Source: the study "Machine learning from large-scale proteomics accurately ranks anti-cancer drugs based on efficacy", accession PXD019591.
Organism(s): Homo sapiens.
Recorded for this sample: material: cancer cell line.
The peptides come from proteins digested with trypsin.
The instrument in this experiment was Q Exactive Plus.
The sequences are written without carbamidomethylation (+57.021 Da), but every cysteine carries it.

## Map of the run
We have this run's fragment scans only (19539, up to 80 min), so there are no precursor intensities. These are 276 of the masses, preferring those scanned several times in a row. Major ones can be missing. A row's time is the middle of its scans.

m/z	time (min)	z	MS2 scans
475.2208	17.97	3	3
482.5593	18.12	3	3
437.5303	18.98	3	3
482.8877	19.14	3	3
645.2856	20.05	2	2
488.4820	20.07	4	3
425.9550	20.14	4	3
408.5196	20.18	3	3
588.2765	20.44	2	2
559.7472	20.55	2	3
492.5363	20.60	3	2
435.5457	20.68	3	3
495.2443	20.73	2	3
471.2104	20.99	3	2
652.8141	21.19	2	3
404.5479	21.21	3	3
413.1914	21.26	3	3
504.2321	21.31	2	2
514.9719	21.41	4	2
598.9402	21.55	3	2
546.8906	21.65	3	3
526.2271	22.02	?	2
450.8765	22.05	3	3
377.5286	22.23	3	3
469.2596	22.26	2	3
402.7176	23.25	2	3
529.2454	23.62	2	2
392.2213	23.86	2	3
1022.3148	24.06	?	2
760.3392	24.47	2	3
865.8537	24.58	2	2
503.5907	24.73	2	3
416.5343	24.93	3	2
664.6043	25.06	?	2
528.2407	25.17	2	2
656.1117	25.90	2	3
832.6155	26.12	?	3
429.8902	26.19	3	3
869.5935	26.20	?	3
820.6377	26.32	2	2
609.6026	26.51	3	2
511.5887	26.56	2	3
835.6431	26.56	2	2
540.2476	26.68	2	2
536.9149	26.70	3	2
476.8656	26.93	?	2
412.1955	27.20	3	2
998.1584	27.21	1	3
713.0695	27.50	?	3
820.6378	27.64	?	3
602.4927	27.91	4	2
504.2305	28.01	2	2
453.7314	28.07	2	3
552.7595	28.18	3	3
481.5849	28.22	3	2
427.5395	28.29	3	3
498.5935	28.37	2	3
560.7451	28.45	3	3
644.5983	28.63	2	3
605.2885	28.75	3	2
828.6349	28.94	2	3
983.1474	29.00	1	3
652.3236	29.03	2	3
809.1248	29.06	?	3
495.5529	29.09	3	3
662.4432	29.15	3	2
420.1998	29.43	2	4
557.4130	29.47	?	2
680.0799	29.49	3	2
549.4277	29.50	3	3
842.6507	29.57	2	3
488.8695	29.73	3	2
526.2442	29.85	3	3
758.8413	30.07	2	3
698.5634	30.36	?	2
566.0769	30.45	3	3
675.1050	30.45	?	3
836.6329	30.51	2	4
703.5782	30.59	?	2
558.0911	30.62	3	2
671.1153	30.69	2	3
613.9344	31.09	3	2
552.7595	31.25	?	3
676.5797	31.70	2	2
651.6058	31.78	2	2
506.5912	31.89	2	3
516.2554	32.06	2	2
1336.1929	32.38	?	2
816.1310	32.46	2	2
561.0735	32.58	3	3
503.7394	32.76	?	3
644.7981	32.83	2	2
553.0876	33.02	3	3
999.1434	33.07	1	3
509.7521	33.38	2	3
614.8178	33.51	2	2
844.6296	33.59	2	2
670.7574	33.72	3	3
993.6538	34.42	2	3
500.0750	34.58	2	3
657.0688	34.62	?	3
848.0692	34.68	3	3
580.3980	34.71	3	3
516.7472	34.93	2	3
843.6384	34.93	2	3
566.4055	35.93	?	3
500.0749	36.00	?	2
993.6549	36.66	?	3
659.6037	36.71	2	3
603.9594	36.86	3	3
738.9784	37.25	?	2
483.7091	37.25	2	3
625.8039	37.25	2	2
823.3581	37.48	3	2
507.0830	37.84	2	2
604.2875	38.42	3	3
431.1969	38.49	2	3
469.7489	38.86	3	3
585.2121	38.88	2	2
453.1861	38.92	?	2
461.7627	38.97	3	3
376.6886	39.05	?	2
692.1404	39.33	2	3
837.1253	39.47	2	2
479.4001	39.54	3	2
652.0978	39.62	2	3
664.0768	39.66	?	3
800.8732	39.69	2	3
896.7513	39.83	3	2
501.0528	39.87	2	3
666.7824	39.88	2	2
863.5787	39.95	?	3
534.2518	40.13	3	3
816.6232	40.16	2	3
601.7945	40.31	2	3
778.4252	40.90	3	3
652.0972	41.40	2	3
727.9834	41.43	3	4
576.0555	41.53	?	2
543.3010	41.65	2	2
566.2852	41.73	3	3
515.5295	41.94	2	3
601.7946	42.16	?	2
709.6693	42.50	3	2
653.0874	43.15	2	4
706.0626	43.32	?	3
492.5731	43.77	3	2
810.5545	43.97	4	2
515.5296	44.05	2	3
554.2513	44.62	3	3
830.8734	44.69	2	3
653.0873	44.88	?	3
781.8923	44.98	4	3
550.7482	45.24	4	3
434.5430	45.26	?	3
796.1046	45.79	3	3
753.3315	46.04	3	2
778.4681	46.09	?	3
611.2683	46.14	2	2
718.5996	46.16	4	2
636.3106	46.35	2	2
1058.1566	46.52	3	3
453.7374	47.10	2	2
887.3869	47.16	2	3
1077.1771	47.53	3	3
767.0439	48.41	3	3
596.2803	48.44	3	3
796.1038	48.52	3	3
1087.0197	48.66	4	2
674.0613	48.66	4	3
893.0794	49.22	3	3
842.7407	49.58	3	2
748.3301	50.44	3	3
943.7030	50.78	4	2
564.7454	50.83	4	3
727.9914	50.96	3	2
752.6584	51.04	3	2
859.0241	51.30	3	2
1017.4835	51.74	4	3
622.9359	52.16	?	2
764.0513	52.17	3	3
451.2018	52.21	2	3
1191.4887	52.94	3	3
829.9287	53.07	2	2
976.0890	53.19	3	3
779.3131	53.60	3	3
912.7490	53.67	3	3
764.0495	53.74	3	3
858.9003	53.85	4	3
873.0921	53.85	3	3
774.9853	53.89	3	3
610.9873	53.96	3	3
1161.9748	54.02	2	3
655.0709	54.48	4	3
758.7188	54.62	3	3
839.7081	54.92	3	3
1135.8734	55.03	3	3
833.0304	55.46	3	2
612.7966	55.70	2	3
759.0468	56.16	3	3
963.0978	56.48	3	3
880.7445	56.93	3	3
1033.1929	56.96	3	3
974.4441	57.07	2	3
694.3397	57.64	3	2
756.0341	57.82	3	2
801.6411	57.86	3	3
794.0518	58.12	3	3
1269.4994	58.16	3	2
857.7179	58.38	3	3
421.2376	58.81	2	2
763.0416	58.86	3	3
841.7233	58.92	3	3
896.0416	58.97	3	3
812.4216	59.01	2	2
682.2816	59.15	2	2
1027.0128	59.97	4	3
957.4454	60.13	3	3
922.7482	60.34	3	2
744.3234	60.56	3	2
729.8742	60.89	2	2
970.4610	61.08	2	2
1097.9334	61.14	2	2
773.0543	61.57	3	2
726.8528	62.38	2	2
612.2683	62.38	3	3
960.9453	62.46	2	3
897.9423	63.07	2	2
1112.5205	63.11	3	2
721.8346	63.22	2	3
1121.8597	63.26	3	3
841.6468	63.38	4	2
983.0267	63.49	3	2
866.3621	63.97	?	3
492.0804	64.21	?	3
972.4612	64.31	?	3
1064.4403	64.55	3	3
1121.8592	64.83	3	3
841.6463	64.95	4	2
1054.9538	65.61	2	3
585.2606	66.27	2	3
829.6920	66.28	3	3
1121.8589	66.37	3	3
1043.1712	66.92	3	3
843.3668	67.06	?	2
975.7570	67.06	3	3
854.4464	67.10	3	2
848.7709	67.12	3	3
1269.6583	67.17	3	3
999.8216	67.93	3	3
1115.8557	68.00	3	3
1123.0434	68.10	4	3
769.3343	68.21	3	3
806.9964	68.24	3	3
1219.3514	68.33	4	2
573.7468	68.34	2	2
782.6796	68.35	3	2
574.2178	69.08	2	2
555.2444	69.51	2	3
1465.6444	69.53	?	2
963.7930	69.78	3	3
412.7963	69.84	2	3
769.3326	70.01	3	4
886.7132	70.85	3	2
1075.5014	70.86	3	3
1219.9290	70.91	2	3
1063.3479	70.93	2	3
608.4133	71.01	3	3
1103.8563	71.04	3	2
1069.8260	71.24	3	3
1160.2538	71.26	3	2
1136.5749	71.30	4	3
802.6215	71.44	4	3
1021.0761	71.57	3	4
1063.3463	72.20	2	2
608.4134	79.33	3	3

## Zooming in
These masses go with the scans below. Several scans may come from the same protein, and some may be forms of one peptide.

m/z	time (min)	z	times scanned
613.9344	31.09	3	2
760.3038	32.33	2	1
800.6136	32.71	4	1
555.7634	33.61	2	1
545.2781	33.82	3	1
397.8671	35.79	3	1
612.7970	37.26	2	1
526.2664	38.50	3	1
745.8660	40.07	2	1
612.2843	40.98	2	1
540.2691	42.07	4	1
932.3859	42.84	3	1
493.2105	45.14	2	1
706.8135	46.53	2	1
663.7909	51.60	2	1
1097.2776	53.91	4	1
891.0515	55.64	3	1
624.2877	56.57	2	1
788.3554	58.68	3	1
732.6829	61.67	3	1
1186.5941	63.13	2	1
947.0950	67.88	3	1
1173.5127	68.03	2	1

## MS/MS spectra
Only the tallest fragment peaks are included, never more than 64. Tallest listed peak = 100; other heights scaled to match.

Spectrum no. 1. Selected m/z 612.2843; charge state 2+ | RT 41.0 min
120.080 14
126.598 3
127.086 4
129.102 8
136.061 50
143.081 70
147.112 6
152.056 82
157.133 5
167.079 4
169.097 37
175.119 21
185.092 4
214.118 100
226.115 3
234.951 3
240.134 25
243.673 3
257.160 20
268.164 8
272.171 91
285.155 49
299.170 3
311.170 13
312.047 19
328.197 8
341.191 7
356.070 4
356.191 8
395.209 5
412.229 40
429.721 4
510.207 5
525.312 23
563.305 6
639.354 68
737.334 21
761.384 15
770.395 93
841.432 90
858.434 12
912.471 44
Assigned peaks:
b2: 143.081
y1: 175.119
b3: 214.118
a4: 257.160
y2: 272.171
b4: 285.155
int(NLA): 299.170
a5: 328.197
y3-98: 341.191
b5: 356.191
y4-98: 412.229
y4: 510.207
y5-98: 525.312
y6-98: 639.354
y6: 737.334
y7-98: 770.395
y8-98: 841.432
y9-98: 912.471
First choice: AAAAAMNLAS[Phospho]PR (confidence 99%)
Source protein: Serine/arginine repetitive matrix protein 2 (SRRM2, Q9UQ35)

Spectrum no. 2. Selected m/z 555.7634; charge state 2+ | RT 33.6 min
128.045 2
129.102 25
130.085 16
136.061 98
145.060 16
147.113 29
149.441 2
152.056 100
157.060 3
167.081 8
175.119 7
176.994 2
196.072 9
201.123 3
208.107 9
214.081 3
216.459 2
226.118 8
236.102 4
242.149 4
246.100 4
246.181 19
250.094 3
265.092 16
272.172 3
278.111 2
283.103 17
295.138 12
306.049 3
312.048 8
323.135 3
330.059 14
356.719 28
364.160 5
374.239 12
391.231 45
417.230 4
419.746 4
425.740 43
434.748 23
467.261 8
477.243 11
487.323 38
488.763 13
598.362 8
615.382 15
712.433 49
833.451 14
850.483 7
Assigned peaks:
y1-18: 129.102
y1-17: 130.085
b2: 145.060
y1: 147.113
b3-18: 214.081
y2: 246.181
y6^2+: 356.719
y3: 374.239
y7-98^2+: 391.231
y8-98^2+: 434.748
int(PQLQ): 467.261
y4: 487.323
y5: 615.382
y6: 712.433
First choice: GSSS[Phospho]PQLQVK (confidence 90%); or GSS[Phospho]SPQLQVK (confidence 5%)
The site of the modification is ambiguous.
Source protein: MICAL-like protein 1 (MICALL1, Q8N3F8)

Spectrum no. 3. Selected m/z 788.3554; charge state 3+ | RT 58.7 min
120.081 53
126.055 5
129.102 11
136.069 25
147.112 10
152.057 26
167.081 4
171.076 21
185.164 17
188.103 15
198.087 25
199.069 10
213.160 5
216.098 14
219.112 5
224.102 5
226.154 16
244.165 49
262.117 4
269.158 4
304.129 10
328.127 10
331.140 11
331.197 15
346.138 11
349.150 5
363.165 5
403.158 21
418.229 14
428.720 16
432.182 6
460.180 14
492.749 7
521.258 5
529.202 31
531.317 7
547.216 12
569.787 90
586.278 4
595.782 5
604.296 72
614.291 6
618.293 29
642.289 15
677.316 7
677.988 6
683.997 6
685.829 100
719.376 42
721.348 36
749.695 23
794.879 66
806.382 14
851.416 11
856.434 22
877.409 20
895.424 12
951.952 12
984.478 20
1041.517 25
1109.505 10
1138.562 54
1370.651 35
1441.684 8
Assigned peaks:
Imm-F: 120.081
y1-18: 129.102
y1: 147.112
a2: 188.103
b2-18: 198.087
b2-17: 199.069
b2: 216.098
int(FA): 219.112
y2-18: 226.154
y2: 244.165
int(FGG): 262.117
y3: 331.197
b3-17: 346.138
int(SFGG): 349.150
b3: 363.165
b4-17: 403.158
y4: 418.229
y8^2+: 428.720
b5-17: 460.180
y10^2+: 492.749
y11^2+: 521.258
y5: 531.317
b6-17: 547.216
y12^2+: 569.787
y13-98^2+: 604.296
y14-98^2+: 685.829
y7: 719.376
y15-98^2+: 721.348
y16-98^2+: 794.879
b8-18: 806.382
y17-98^2+: 851.416
y8: 856.434
b9-18: 877.409
b9: 895.424
y20-98^2+: 951.952
y11: 1041.517
y12: 1138.562
y14-98: 1370.651
y15-98: 1441.684
First choice: QSFGGSLFAYS[Phospho]PGGAHGMLSSPK (confidence 99%)
Source protein: AT-rich interactive domain-containing protein 3A (ARID3A, Q99856)

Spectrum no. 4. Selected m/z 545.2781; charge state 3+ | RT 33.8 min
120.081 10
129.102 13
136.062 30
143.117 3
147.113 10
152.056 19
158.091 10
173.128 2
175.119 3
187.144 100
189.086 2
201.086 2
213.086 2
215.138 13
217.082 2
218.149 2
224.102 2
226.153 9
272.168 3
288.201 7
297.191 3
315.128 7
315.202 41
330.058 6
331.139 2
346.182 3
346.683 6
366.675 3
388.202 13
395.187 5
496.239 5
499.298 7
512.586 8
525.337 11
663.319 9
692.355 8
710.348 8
Assigned peaks:
y1-18: 129.102
y1: 147.113
a2: 187.144
int(AE): 201.086
b2: 215.138
y2: 218.149
int(PK): 226.153
y3-18: 297.191
int(NAE): 315.128
y3: 315.202
y5: 525.337
y13^2+: 710.348
First choice: TLNAETPKSS[Phospho]PLPAK (confidence 60%); or TLNAET[Phospho]PKSSPLPAK (confidence 15%); or TLNAETPKS[Phospho]SPLPAK (confidence 10%)
The site of the modification is ambiguous.
Source protein: 7SK snRNA methylphosphate capping enzyme (MEPCE, Q7L2J0)

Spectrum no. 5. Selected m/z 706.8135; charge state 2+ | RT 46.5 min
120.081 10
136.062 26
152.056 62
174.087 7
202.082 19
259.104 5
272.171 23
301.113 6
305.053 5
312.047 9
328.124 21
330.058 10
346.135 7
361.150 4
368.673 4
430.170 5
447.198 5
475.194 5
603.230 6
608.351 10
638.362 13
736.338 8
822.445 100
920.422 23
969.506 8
Assigned peaks:
Imm-F: 120.081
a2: 174.087
b2: 202.082
b3: 259.104
y2: 272.171
b4-18: 328.124
b4: 346.135
y6^2+: 368.673
b5-18: 475.194
y6-98: 638.362
y6: 736.338
y8-98: 822.445
y8: 920.422
y9-98: 969.506
First choice: NSGSFPSPSIS[Phospho]PR (confidence 85%); or NSGSFPSPS[Phospho]ISPR (confidence 10%)
The site of the modification is ambiguous.
Source protein: Microtubule-associated tumor suppressor 1 (MTUS1, Q9ULD2)

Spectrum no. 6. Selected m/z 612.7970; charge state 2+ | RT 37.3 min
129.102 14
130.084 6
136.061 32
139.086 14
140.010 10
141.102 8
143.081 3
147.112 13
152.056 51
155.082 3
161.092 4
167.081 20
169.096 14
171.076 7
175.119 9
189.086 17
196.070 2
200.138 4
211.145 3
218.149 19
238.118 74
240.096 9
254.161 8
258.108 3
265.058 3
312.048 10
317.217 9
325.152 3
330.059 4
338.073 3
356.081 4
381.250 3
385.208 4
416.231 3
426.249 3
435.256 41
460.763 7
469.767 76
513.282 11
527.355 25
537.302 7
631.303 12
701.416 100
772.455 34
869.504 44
Assigned peaks:
y1-18: 129.102
y1-17: 130.084
int(PA-28): 141.102
y1: 147.112
a2: 161.092
int(PA): 169.096
b2-18: 171.076
b2: 189.086
y2-18: 200.138
int(PL): 211.145
y2: 218.149
b3-98: 258.108
int(S[Phospho]P): 265.058
y3: 317.217
b3-18: 338.073
b3: 356.081
int(PLVA): 381.250
int(SSPL): 385.208
y9-18^2+: 426.249
y9^2+: 435.256
y10-98^2+: 469.767
y11-98^2+: 513.282
y5: 527.355
y7: 701.416
y8: 772.455
y9: 869.504
First choice: TSS[Phospho]PASSPLVAK (confidence 99%)
Source protein: Ribosomal RNA processing protein 1 homolog B (RRP1B, Q14684)

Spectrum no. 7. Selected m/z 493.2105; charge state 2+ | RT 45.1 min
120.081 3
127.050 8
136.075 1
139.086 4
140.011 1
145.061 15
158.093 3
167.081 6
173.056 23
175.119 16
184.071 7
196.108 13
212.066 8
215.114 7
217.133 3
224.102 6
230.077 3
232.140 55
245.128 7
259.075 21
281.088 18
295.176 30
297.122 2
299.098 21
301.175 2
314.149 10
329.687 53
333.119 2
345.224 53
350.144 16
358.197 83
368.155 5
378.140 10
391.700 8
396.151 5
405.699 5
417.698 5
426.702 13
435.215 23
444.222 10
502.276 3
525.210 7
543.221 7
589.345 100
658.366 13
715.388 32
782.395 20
Assigned peaks:
Imm-F: 120.081
a2: 145.061
y1-17: 158.093
b2: 173.056
y1: 175.119
b3-18: 212.066
y2-17: 215.114
int(PF-28): 217.133
b3: 230.077
y2: 232.140
int(PF): 245.128
y5^2+: 295.176
b4-98: 299.098
y6-98^2+: 329.687
y3: 345.224
y7-98^2+: 358.197
b5-98: 396.151
p-98^2+: 444.222
int(S[Phospho]PFL): 525.210
b6-98: 543.221
y5: 589.345
y6-98: 658.366
y7-98: 715.388
First choice: DGGS[Phospho]PFLGR (confidence 99%)
Source protein: Vinexin (SORBS3, O60504)

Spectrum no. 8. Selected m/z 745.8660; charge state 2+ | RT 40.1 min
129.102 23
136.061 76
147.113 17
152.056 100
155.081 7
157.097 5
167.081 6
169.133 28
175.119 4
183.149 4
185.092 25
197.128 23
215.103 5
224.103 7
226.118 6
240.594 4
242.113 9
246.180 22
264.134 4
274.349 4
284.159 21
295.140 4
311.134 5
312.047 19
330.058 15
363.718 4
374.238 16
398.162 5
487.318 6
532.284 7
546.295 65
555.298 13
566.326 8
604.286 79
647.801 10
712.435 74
Against scan 2, this peptide measures about 380.21 Da heavier. Recurring here: scan 2's y1, y2, y3, y4 and y6.
Assigned peaks:
y1-18: 129.102
y1: 147.113
int(PG): 155.081
int(PS-28): 157.097
int(PS-18): 167.081
a2: 169.133
int(PS): 185.092
b2: 197.128
int(SPG-18): 224.103
int(PQ): 226.118
int(SPG): 242.113
y2: 246.180
b3: 284.159
y3: 374.238
y4: 487.318
y11-98^2+: 555.298
int(PQLQV): 566.326
y11^2+: 604.286
y12^2+: 647.801
y6: 712.435
First choice: VPSPGSSS[Phospho]PQLQVK (confidence 55%); or VPSPGS[Phospho]SSPQLQVK (confidence 25%); or VPSPGSS[Phospho]SPQLQVK (confidence 20%)
The site of the modification is ambiguous.
Source protein: MICAL-like protein 1 (MICALL1, Q8N3F8)

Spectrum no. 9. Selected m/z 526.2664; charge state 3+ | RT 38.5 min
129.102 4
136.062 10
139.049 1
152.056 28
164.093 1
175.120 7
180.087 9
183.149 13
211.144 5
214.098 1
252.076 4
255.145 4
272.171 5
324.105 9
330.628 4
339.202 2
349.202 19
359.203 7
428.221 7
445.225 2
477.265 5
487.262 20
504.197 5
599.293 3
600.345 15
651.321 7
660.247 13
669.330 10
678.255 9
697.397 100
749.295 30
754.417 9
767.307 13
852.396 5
Assigned peaks:
y1: 175.120
int(IP-28): 183.149
int(IP): 211.144
y2-17: 255.145
y2: 272.171
b2: 324.105
int(PLQ): 339.202
y6^2+: 349.202
y3: 359.203
y4: 487.262
b4-18: 504.197
y5: 600.345
b7-98: 669.330
b6-18: 678.255
y6: 697.397
b7-18: 749.295
b7: 767.307
First choice: RS[Phospho]PTSSAIPLQSPR (confidence 95%)
Source protein: Microtubule-associated tumor suppressor 1 (MTUS1, Q9ULD2)

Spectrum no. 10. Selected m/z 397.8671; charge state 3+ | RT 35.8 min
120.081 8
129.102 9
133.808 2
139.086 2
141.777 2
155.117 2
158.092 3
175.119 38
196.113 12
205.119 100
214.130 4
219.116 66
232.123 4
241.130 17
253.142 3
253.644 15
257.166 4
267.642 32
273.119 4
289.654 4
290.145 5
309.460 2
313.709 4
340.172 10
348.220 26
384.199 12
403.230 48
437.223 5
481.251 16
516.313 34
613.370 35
Assigned peaks:
b3^2+: 158.092
y1: 175.119
b2: 214.130
b5-98^2+: 241.130
y2-17: 273.119
b6-98^2+: 289.654
y2: 290.145
b4-98: 384.199
y3: 403.230
b5-98: 481.251
y4: 516.313
y5: 613.370
First choice: GRTS[Phospho]PPLLDR (confidence 60%); or GRT[Phospho]SPPLLDR (confidence 40%)
The site of the modification is ambiguous.
Source protein: Serine/arginine repetitive matrix protein 2 (SRRM2, Q9UQ35)

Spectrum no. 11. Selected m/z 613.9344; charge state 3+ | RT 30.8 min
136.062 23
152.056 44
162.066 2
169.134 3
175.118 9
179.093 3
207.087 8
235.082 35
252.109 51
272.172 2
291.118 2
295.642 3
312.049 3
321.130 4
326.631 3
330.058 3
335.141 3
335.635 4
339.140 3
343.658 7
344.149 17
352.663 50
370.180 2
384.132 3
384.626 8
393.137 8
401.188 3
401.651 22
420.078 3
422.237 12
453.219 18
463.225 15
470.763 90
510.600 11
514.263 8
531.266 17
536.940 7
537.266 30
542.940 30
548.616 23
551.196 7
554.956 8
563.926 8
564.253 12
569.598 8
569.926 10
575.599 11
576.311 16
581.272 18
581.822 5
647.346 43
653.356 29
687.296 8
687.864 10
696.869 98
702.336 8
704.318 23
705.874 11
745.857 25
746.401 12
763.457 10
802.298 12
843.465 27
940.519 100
Assigned peaks:
y1: 175.118
b2-17: 235.082
b2: 252.109
b3-18: 321.130
b3: 339.140
b7-98^2+: 401.651
y8^2+: 422.237
y4: 463.225
y9^2+: 470.763
y5: 576.311
p-98^3+: 581.272
y6: 647.346
y13-98^2+: 702.336
y14-98^2+: 745.857
b7-98: 802.298
y8: 843.465
y9: 940.519
First choice: NHSGS[Phospho]RT[Phospho]PPVALNSSR (confidence 80%); or NHS[Phospho]GS[Phospho]RTPPVALNSSR (confidence 10%); or NHS[Phospho]GSRT[Phospho]PPVALNSSR (confidence 5%)
The site of the modification is ambiguous.
Source protein: Serine/arginine repetitive matrix protein 2 (SRRM2, Q9UQ35)

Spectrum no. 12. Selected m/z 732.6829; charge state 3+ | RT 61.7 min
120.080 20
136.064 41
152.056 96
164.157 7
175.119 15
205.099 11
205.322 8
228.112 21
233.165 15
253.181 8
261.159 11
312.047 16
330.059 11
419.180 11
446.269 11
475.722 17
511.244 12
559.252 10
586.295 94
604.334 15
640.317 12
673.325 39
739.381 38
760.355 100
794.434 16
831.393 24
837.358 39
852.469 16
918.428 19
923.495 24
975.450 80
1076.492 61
Assigned peaks:
y1: 175.119
a2: 205.099
y5: 586.295
b6-98: 640.317
y6: 673.325
b7-98: 739.381
y7: 760.355
y8: 831.393
b7: 837.358
b8-98: 852.469
y9: 918.428
b9-98: 923.495
y10: 975.450
y11: 1076.492
First choice: TMS[Phospho]PIQVLAVTGSASSPEQGR (confidence 50%); or T[Phospho]MSPIQVLAVTGSASSPEQGR (confidence 45%)
The site of the modification is ambiguous.
Source protein: Filamin A-interacting protein 1-like (FILIP1L, Q4L180)

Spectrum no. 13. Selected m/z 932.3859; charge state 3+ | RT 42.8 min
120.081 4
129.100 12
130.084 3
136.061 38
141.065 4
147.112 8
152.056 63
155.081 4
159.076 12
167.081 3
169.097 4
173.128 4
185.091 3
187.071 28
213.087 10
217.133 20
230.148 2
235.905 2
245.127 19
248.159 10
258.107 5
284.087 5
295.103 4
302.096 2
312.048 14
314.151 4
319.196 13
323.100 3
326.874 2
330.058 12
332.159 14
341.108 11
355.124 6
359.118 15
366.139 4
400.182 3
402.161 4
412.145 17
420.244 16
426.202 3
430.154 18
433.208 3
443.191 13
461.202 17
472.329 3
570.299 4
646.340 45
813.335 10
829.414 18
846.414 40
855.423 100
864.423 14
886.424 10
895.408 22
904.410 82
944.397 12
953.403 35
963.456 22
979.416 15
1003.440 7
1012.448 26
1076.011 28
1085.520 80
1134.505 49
Assigned peaks:
Imm-F: 120.081
y1-18: 129.100
y1-17: 130.084
y1: 147.112
a2: 159.076
b2: 187.071
y2-18: 230.148
y2: 248.159
int(EGD-18): 284.087
int(EGD): 302.096
int(PFS-18): 314.151
y3: 319.196
int(PFS): 332.159
b4-18: 341.108
b4: 359.118
a5: 402.161
b5-18: 412.145
y4: 420.244
b5: 430.154
int(PFSE): 461.202
y6: 646.340
y7: 813.335
y17-98^2+: 904.410
y17-18^2+: 944.397
y17^2+: 953.403
y9-98: 979.416
y19-98^2+: 1012.448
y21-98^2+: 1134.505
First choice: GEGDAPFSEPGTTSTQRPS[Phospho]S[Phospho]PETATK (confidence 50%); or GEGDAPFSEPGTTS[Phospho]TQRPSS[Phospho]PETATK (confidence 15%); or GEGDAPFSEPGTT[Phospho]STQRPSS[Phospho]PETATK (confidence 10%); or GEGDAPFSEPGT[Phospho]TSTQRPSS[Phospho]PETATK (confidence 10%); or something else (confidence 15%)
The site of the modification is ambiguous.
Source protein: Serine/arginine repetitive matrix protein 2 (SRRM2, Q9UQ35), if the peptide is right

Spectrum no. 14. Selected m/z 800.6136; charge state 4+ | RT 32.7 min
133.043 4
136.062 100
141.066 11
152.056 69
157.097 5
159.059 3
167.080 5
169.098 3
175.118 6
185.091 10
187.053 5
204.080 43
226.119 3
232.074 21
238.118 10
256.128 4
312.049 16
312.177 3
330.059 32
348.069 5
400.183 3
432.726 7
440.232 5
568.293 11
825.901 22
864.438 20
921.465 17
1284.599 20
Assigned peaks:
a1: 133.043
y1: 175.118
a2: 204.080
int(PGA): 226.119
b2: 232.074
int(APS-18): 238.118
int(APS): 256.128
y2: 312.177
y7^2+: 432.726
y3: 440.232
y4: 568.293
y17^2+: 825.901
y7: 864.438
y8: 921.465
First choice: CAPSAGS[Phospho]PAAAVGRESPGAAATSSSGPQAQQHR (confidence 40%); or CAPSAGSPAAAVGRES[Phospho]PGAAATSSSGPQAQQHR (confidence 35%); or CAPS[Phospho]AGSPAAAVGRESPGAAATSSSGPQAQQHR (confidence 10%); or something else (confidence 15%)
The site of the modification is ambiguous.
Source protein: 7SK snRNA methylphosphate capping enzyme (MEPCE, Q7L2J0)

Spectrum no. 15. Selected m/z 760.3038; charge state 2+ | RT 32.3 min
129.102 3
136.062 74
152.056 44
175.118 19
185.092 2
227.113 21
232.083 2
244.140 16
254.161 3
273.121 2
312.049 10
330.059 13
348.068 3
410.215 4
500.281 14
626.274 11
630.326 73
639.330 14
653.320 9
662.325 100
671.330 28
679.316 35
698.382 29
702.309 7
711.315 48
Assigned peaks: nothing assigned
First choice: unknown

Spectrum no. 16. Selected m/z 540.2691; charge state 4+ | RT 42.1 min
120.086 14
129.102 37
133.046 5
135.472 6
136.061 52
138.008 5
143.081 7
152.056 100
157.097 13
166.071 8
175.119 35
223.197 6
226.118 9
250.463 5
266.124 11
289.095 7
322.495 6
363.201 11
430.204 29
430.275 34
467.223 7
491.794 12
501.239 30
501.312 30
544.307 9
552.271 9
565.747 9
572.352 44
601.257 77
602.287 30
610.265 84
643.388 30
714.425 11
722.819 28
Assigned peaks:
int(AA): 143.081
y1: 175.119
int(PQ): 226.118
b3: 266.124
y4: 430.275
y5: 501.312
b11-18^2+: 565.747
y6: 572.352
b12-18^2+: 601.257
b12^2+: 610.265
y7: 643.388
y8: 714.425
b14^2+: 722.819
First choice: HGAPS[Phospho]PSHPISAPQAAAAAALR (confidence 75%); or HGAPSPS[Phospho]HPISAPQAAAAAALR (confidence 10%); or something else (confidence 15%)
The site of the modification is ambiguous.
Source protein: Nuclear pore complex protein Nup214 (NUP214, P35658)

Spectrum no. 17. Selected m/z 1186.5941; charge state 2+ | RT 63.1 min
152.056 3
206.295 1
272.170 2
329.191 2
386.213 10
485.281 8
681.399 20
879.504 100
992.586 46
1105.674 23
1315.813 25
Assigned peaks:
y2: 272.170
y3: 329.191
y4: 386.213
y5: 485.281
y7: 681.399
y9: 879.504
y10: 992.586
y11: 1105.674
y13: 1315.813
First choice: ASLDSAGGSGSS[Phospho]PILLPTPVVGGPR (confidence 50%); or ASLDSAGGS[Phospho]GSSPILLPTPVVGGPR (confidence 10%); or ASLDS[Phospho]AGGSGSSPILLPTPVVGGPR (confidence 10%); or ASLDSAGGSGS[Phospho]SPILLPTPVVGGPR (confidence 10%); or something else (confidence 20%)
The site of the modification is ambiguous.
Source protein: Rhotekin (RTKN, Q9BST9), if the peptide is right

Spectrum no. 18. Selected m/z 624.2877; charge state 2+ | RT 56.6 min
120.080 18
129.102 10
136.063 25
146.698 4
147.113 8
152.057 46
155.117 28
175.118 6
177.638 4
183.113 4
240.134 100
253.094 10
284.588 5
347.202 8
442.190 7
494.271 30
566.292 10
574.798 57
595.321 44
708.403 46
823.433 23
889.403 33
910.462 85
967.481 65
Assigned peaks:
Imm-F: 120.080
y1: 175.118
b2-98: 183.113
b3-98: 240.134
a2: 253.094
y3: 347.202
b5-98: 442.190
y4: 494.271
y5: 595.321
y6: 708.403
y7: 823.433
y8: 910.462
y9: 967.481
First choice: S[Phospho]LGSDLTFATR (confidence 99%)
Source protein: Beta-2-syntrophin (SNTB2, Q13425)

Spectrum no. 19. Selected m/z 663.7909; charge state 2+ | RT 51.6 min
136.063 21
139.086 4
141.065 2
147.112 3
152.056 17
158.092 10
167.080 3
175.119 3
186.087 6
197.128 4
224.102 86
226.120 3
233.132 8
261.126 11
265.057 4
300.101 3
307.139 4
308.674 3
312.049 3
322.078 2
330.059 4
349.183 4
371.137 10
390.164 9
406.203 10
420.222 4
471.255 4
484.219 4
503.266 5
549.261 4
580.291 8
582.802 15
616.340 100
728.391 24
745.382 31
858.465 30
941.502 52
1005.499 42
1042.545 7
Assigned peaks:
y1-17: 158.092
b2-98: 167.080
y1: 175.119
b3-98: 224.102
int(M[Oxidation]L-28): 233.132
int(M[Oxidation]L): 261.126
b2: 265.057
y6^2+: 308.674
b3: 322.078
y3: 349.183
b4-98: 371.137
y4: 406.203
b5-98: 484.219
y11^2+: 580.291
y6: 616.340
y7: 745.382
y8: 858.465
y9-64: 941.502
y9: 1005.499
First choice: S[Phospho]PGM[Oxidation]LEPLGSSR (confidence 99%)
Source protein: Serine/arginine repetitive matrix protein 2 (SRRM2, Q9UQ35)

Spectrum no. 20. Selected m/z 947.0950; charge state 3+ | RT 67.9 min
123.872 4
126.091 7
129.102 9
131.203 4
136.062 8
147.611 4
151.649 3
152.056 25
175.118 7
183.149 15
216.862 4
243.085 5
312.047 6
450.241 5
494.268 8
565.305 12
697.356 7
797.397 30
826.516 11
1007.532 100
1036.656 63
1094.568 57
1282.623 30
Assigned peaks:
y1: 175.118
y4: 494.268
y5: 565.305
y7: 797.397
y9: 1007.532
y10: 1094.568
y12: 1282.623
First choice: S[Phospho]KTSTEDLMNLEQGMSPITMATFAR (confidence 30%); or SKTS[Phospho]TEDLMNLEQGMSPITMATFAR (confidence 30%); or SKTST[Phospho]EDLMNLEQGMSPITMATFAR (confidence 15%); or SKT[Phospho]STEDLMNLEQGMSPITMATFAR (confidence 15%)
The site of the modification is ambiguous.
Source protein: Filamin A-interacting protein 1-like (FILIP1L, Q4L180)

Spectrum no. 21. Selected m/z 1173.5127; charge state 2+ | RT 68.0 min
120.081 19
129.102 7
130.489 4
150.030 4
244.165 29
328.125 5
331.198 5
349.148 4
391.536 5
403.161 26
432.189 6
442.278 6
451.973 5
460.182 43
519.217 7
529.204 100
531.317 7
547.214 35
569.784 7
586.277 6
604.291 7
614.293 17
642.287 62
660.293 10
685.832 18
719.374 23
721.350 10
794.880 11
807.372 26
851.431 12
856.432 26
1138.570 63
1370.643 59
Compared with scan 3, the neutral mass is about 17.03 Da lighter. The peaks in common include that scan's y2, y3, y5, y7, y8, y12 and y12^2+.
Assigned peaks:
Imm-F: 120.081
y1-18: 129.102
y2: 244.165
b3-18: 328.125
y3: 331.198
int(SFGG): 349.148
b4: 403.161
a5: 432.189
b5: 460.182
a6: 519.217
b6-18: 529.204
y5: 531.317
b6: 547.214
y12^2+: 569.784
y13-98^2+: 604.291
b7-18: 642.287
b7: 660.293
y14-98^2+: 685.832
y7: 719.374
y15-98^2+: 721.350
y16-98^2+: 794.880
b8: 807.372
y17-98^2+: 851.431
y8: 856.432
y12: 1138.570
y14-98: 1370.643
First choice: [Gln->pyro-Glu]-QSFGGSLFAYS[Phospho]PGGAHGMLSSPK (confidence 99%)
Source protein: AT-rich interactive domain-containing protein 3A (ARID3A, Q99856)

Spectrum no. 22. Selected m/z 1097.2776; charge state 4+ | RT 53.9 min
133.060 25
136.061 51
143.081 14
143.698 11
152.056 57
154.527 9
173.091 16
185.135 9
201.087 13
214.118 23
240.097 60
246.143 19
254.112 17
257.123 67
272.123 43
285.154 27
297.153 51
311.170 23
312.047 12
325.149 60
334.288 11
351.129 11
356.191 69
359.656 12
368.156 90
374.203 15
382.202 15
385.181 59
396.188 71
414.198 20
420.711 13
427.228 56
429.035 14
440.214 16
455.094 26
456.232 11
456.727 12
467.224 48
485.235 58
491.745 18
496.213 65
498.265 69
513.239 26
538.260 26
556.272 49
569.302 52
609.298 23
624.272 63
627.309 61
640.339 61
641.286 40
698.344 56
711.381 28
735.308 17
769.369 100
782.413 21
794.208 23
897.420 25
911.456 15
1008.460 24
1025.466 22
Assigned peaks: nothing assigned
First choice: unknown

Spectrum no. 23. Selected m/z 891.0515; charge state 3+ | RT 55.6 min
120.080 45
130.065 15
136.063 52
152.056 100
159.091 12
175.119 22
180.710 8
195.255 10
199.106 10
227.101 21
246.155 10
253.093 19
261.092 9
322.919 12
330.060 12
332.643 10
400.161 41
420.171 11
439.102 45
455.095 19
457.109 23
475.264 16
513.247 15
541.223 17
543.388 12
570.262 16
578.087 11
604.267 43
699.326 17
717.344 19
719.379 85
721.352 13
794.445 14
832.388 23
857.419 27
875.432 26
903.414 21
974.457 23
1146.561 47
Assigned peaks:
Imm-F: 120.080
y1: 175.119
y2: 246.155
b2: 253.093
b3: 400.161
y4: 475.264
b4: 513.247
int(PEENA): 541.223
b5: 570.262
y6: 719.379
y8-98: 875.432
First choice: DHFLGPQESFPEENASS[Phospho]PFTQAR (confidence 70%); or DHFLGPQESFPEENAS[Phospho]SPFTQAR (confidence 15%); or something else (confidence 15%)
The site of the modification is ambiguous.
Source protein: Protein unc-13 homolog B (UNC13B, O14795)

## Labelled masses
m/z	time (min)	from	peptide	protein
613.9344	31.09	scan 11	NHSGS[Phospho]RT[Phospho]PPVALNSSR (site uncertain)	SRRM2
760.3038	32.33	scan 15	no label	-
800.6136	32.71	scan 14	CAPSAGS[Phospho]PAAAVGRESPGAAATSSSGPQAQQHR (site uncertain)	MEPCE
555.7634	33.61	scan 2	GSSS[Phospho]PQLQVK (site uncertain)	MICALL1
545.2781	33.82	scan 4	TLNAETPKSS[Phospho]PLPAK (site uncertain)	MEPCE
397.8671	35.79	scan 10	GRTS[Phospho]PPLLDR (site uncertain)	SRRM2
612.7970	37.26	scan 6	TSS[Phospho]PASSPLVAK	RRP1B
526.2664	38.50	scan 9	RS[Phospho]PTSSAIPLQSPR	MTUS1
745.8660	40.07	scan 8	VPSPGSSS[Phospho]PQLQVK (site uncertain)	MICALL1
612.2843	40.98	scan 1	AAAAAMNLAS[Phospho]PR	SRRM2
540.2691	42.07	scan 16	HGAPS[Phospho]PSHPISAPQAAAAAALR (site uncertain)	NUP214
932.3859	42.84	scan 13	GEGDAPFSEPGTTSTQRPS[Phospho]S[Phospho]PETATK (only a guess)	SRRM2, if the peptide is right
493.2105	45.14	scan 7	DGGS[Phospho]PFLGR	SORBS3
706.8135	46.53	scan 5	NSGSFPSPSIS[Phospho]PR (site uncertain)	MTUS1
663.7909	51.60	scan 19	S[Phospho]PGM[Oxidation]LEPLGSSR	SRRM2
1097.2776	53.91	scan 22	no label	-
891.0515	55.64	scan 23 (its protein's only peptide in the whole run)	DHFLGPQESFPEENASS[Phospho]PFTQAR (site uncertain)	UNC13B (rests on one peptide)
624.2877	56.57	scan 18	S[Phospho]LGSDLTFATR	SNTB2
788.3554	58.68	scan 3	QSFGGSLFAYS[Phospho]PGGAHGMLSSPK	ARID3A
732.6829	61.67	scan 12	TMS[Phospho]PIQVLAVTGSASSPEQGR (site uncertain)	FILIP1L
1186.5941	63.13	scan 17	ASLDSAGGSGSS[Phospho]PILLPTPVVGGPR (only a guess)	RTKN, if the peptide is right
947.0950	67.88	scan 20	S[Phospho]KTSTEDLMNLEQGMSPITMATFAR (site uncertain)	FILIP1L
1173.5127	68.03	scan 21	[Gln->pyro-Glu]-QSFGGSLFAYS[Phospho]PGGAHGMLSSPK	ARID3A

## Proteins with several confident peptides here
- Scans 1, 10, 11 and 19: 4 peptides of Serine/arginine repetitive matrix protein 2 (SRRM2, Q9UQ35). These scans cover residues 2098-2113, 2132-2143, 2263-2274 and 2395-2404 of its 2752 residues. Scan 13 may belong here too.
- Scans 2 and 8: 2 peptides of MICAL-like protein 1 (MICALL1, Q8N3F8). These scans cover residues 614-627 of its 863 residues.
- Scans 4 and 14: 2 peptides of 7SK snRNA methylphosphate capping enzyme (MEPCE, Q7L2J0). These scans cover residues 54-86 and 208-222 of its 689 residues.
- Scans 5 and 9: 2 peptides of Microtubule-associated tumor suppressor 1 (MTUS1, Q9ULD2). These scans cover residues 1244-1270 of its 1270 residues.
- Scans 12 and 20: 2 peptides of Filamin A-interacting protein 1-like (FILIP1L, Q4L180). These scans cover residues 959-983 and 998-1018 of its 1135 residues.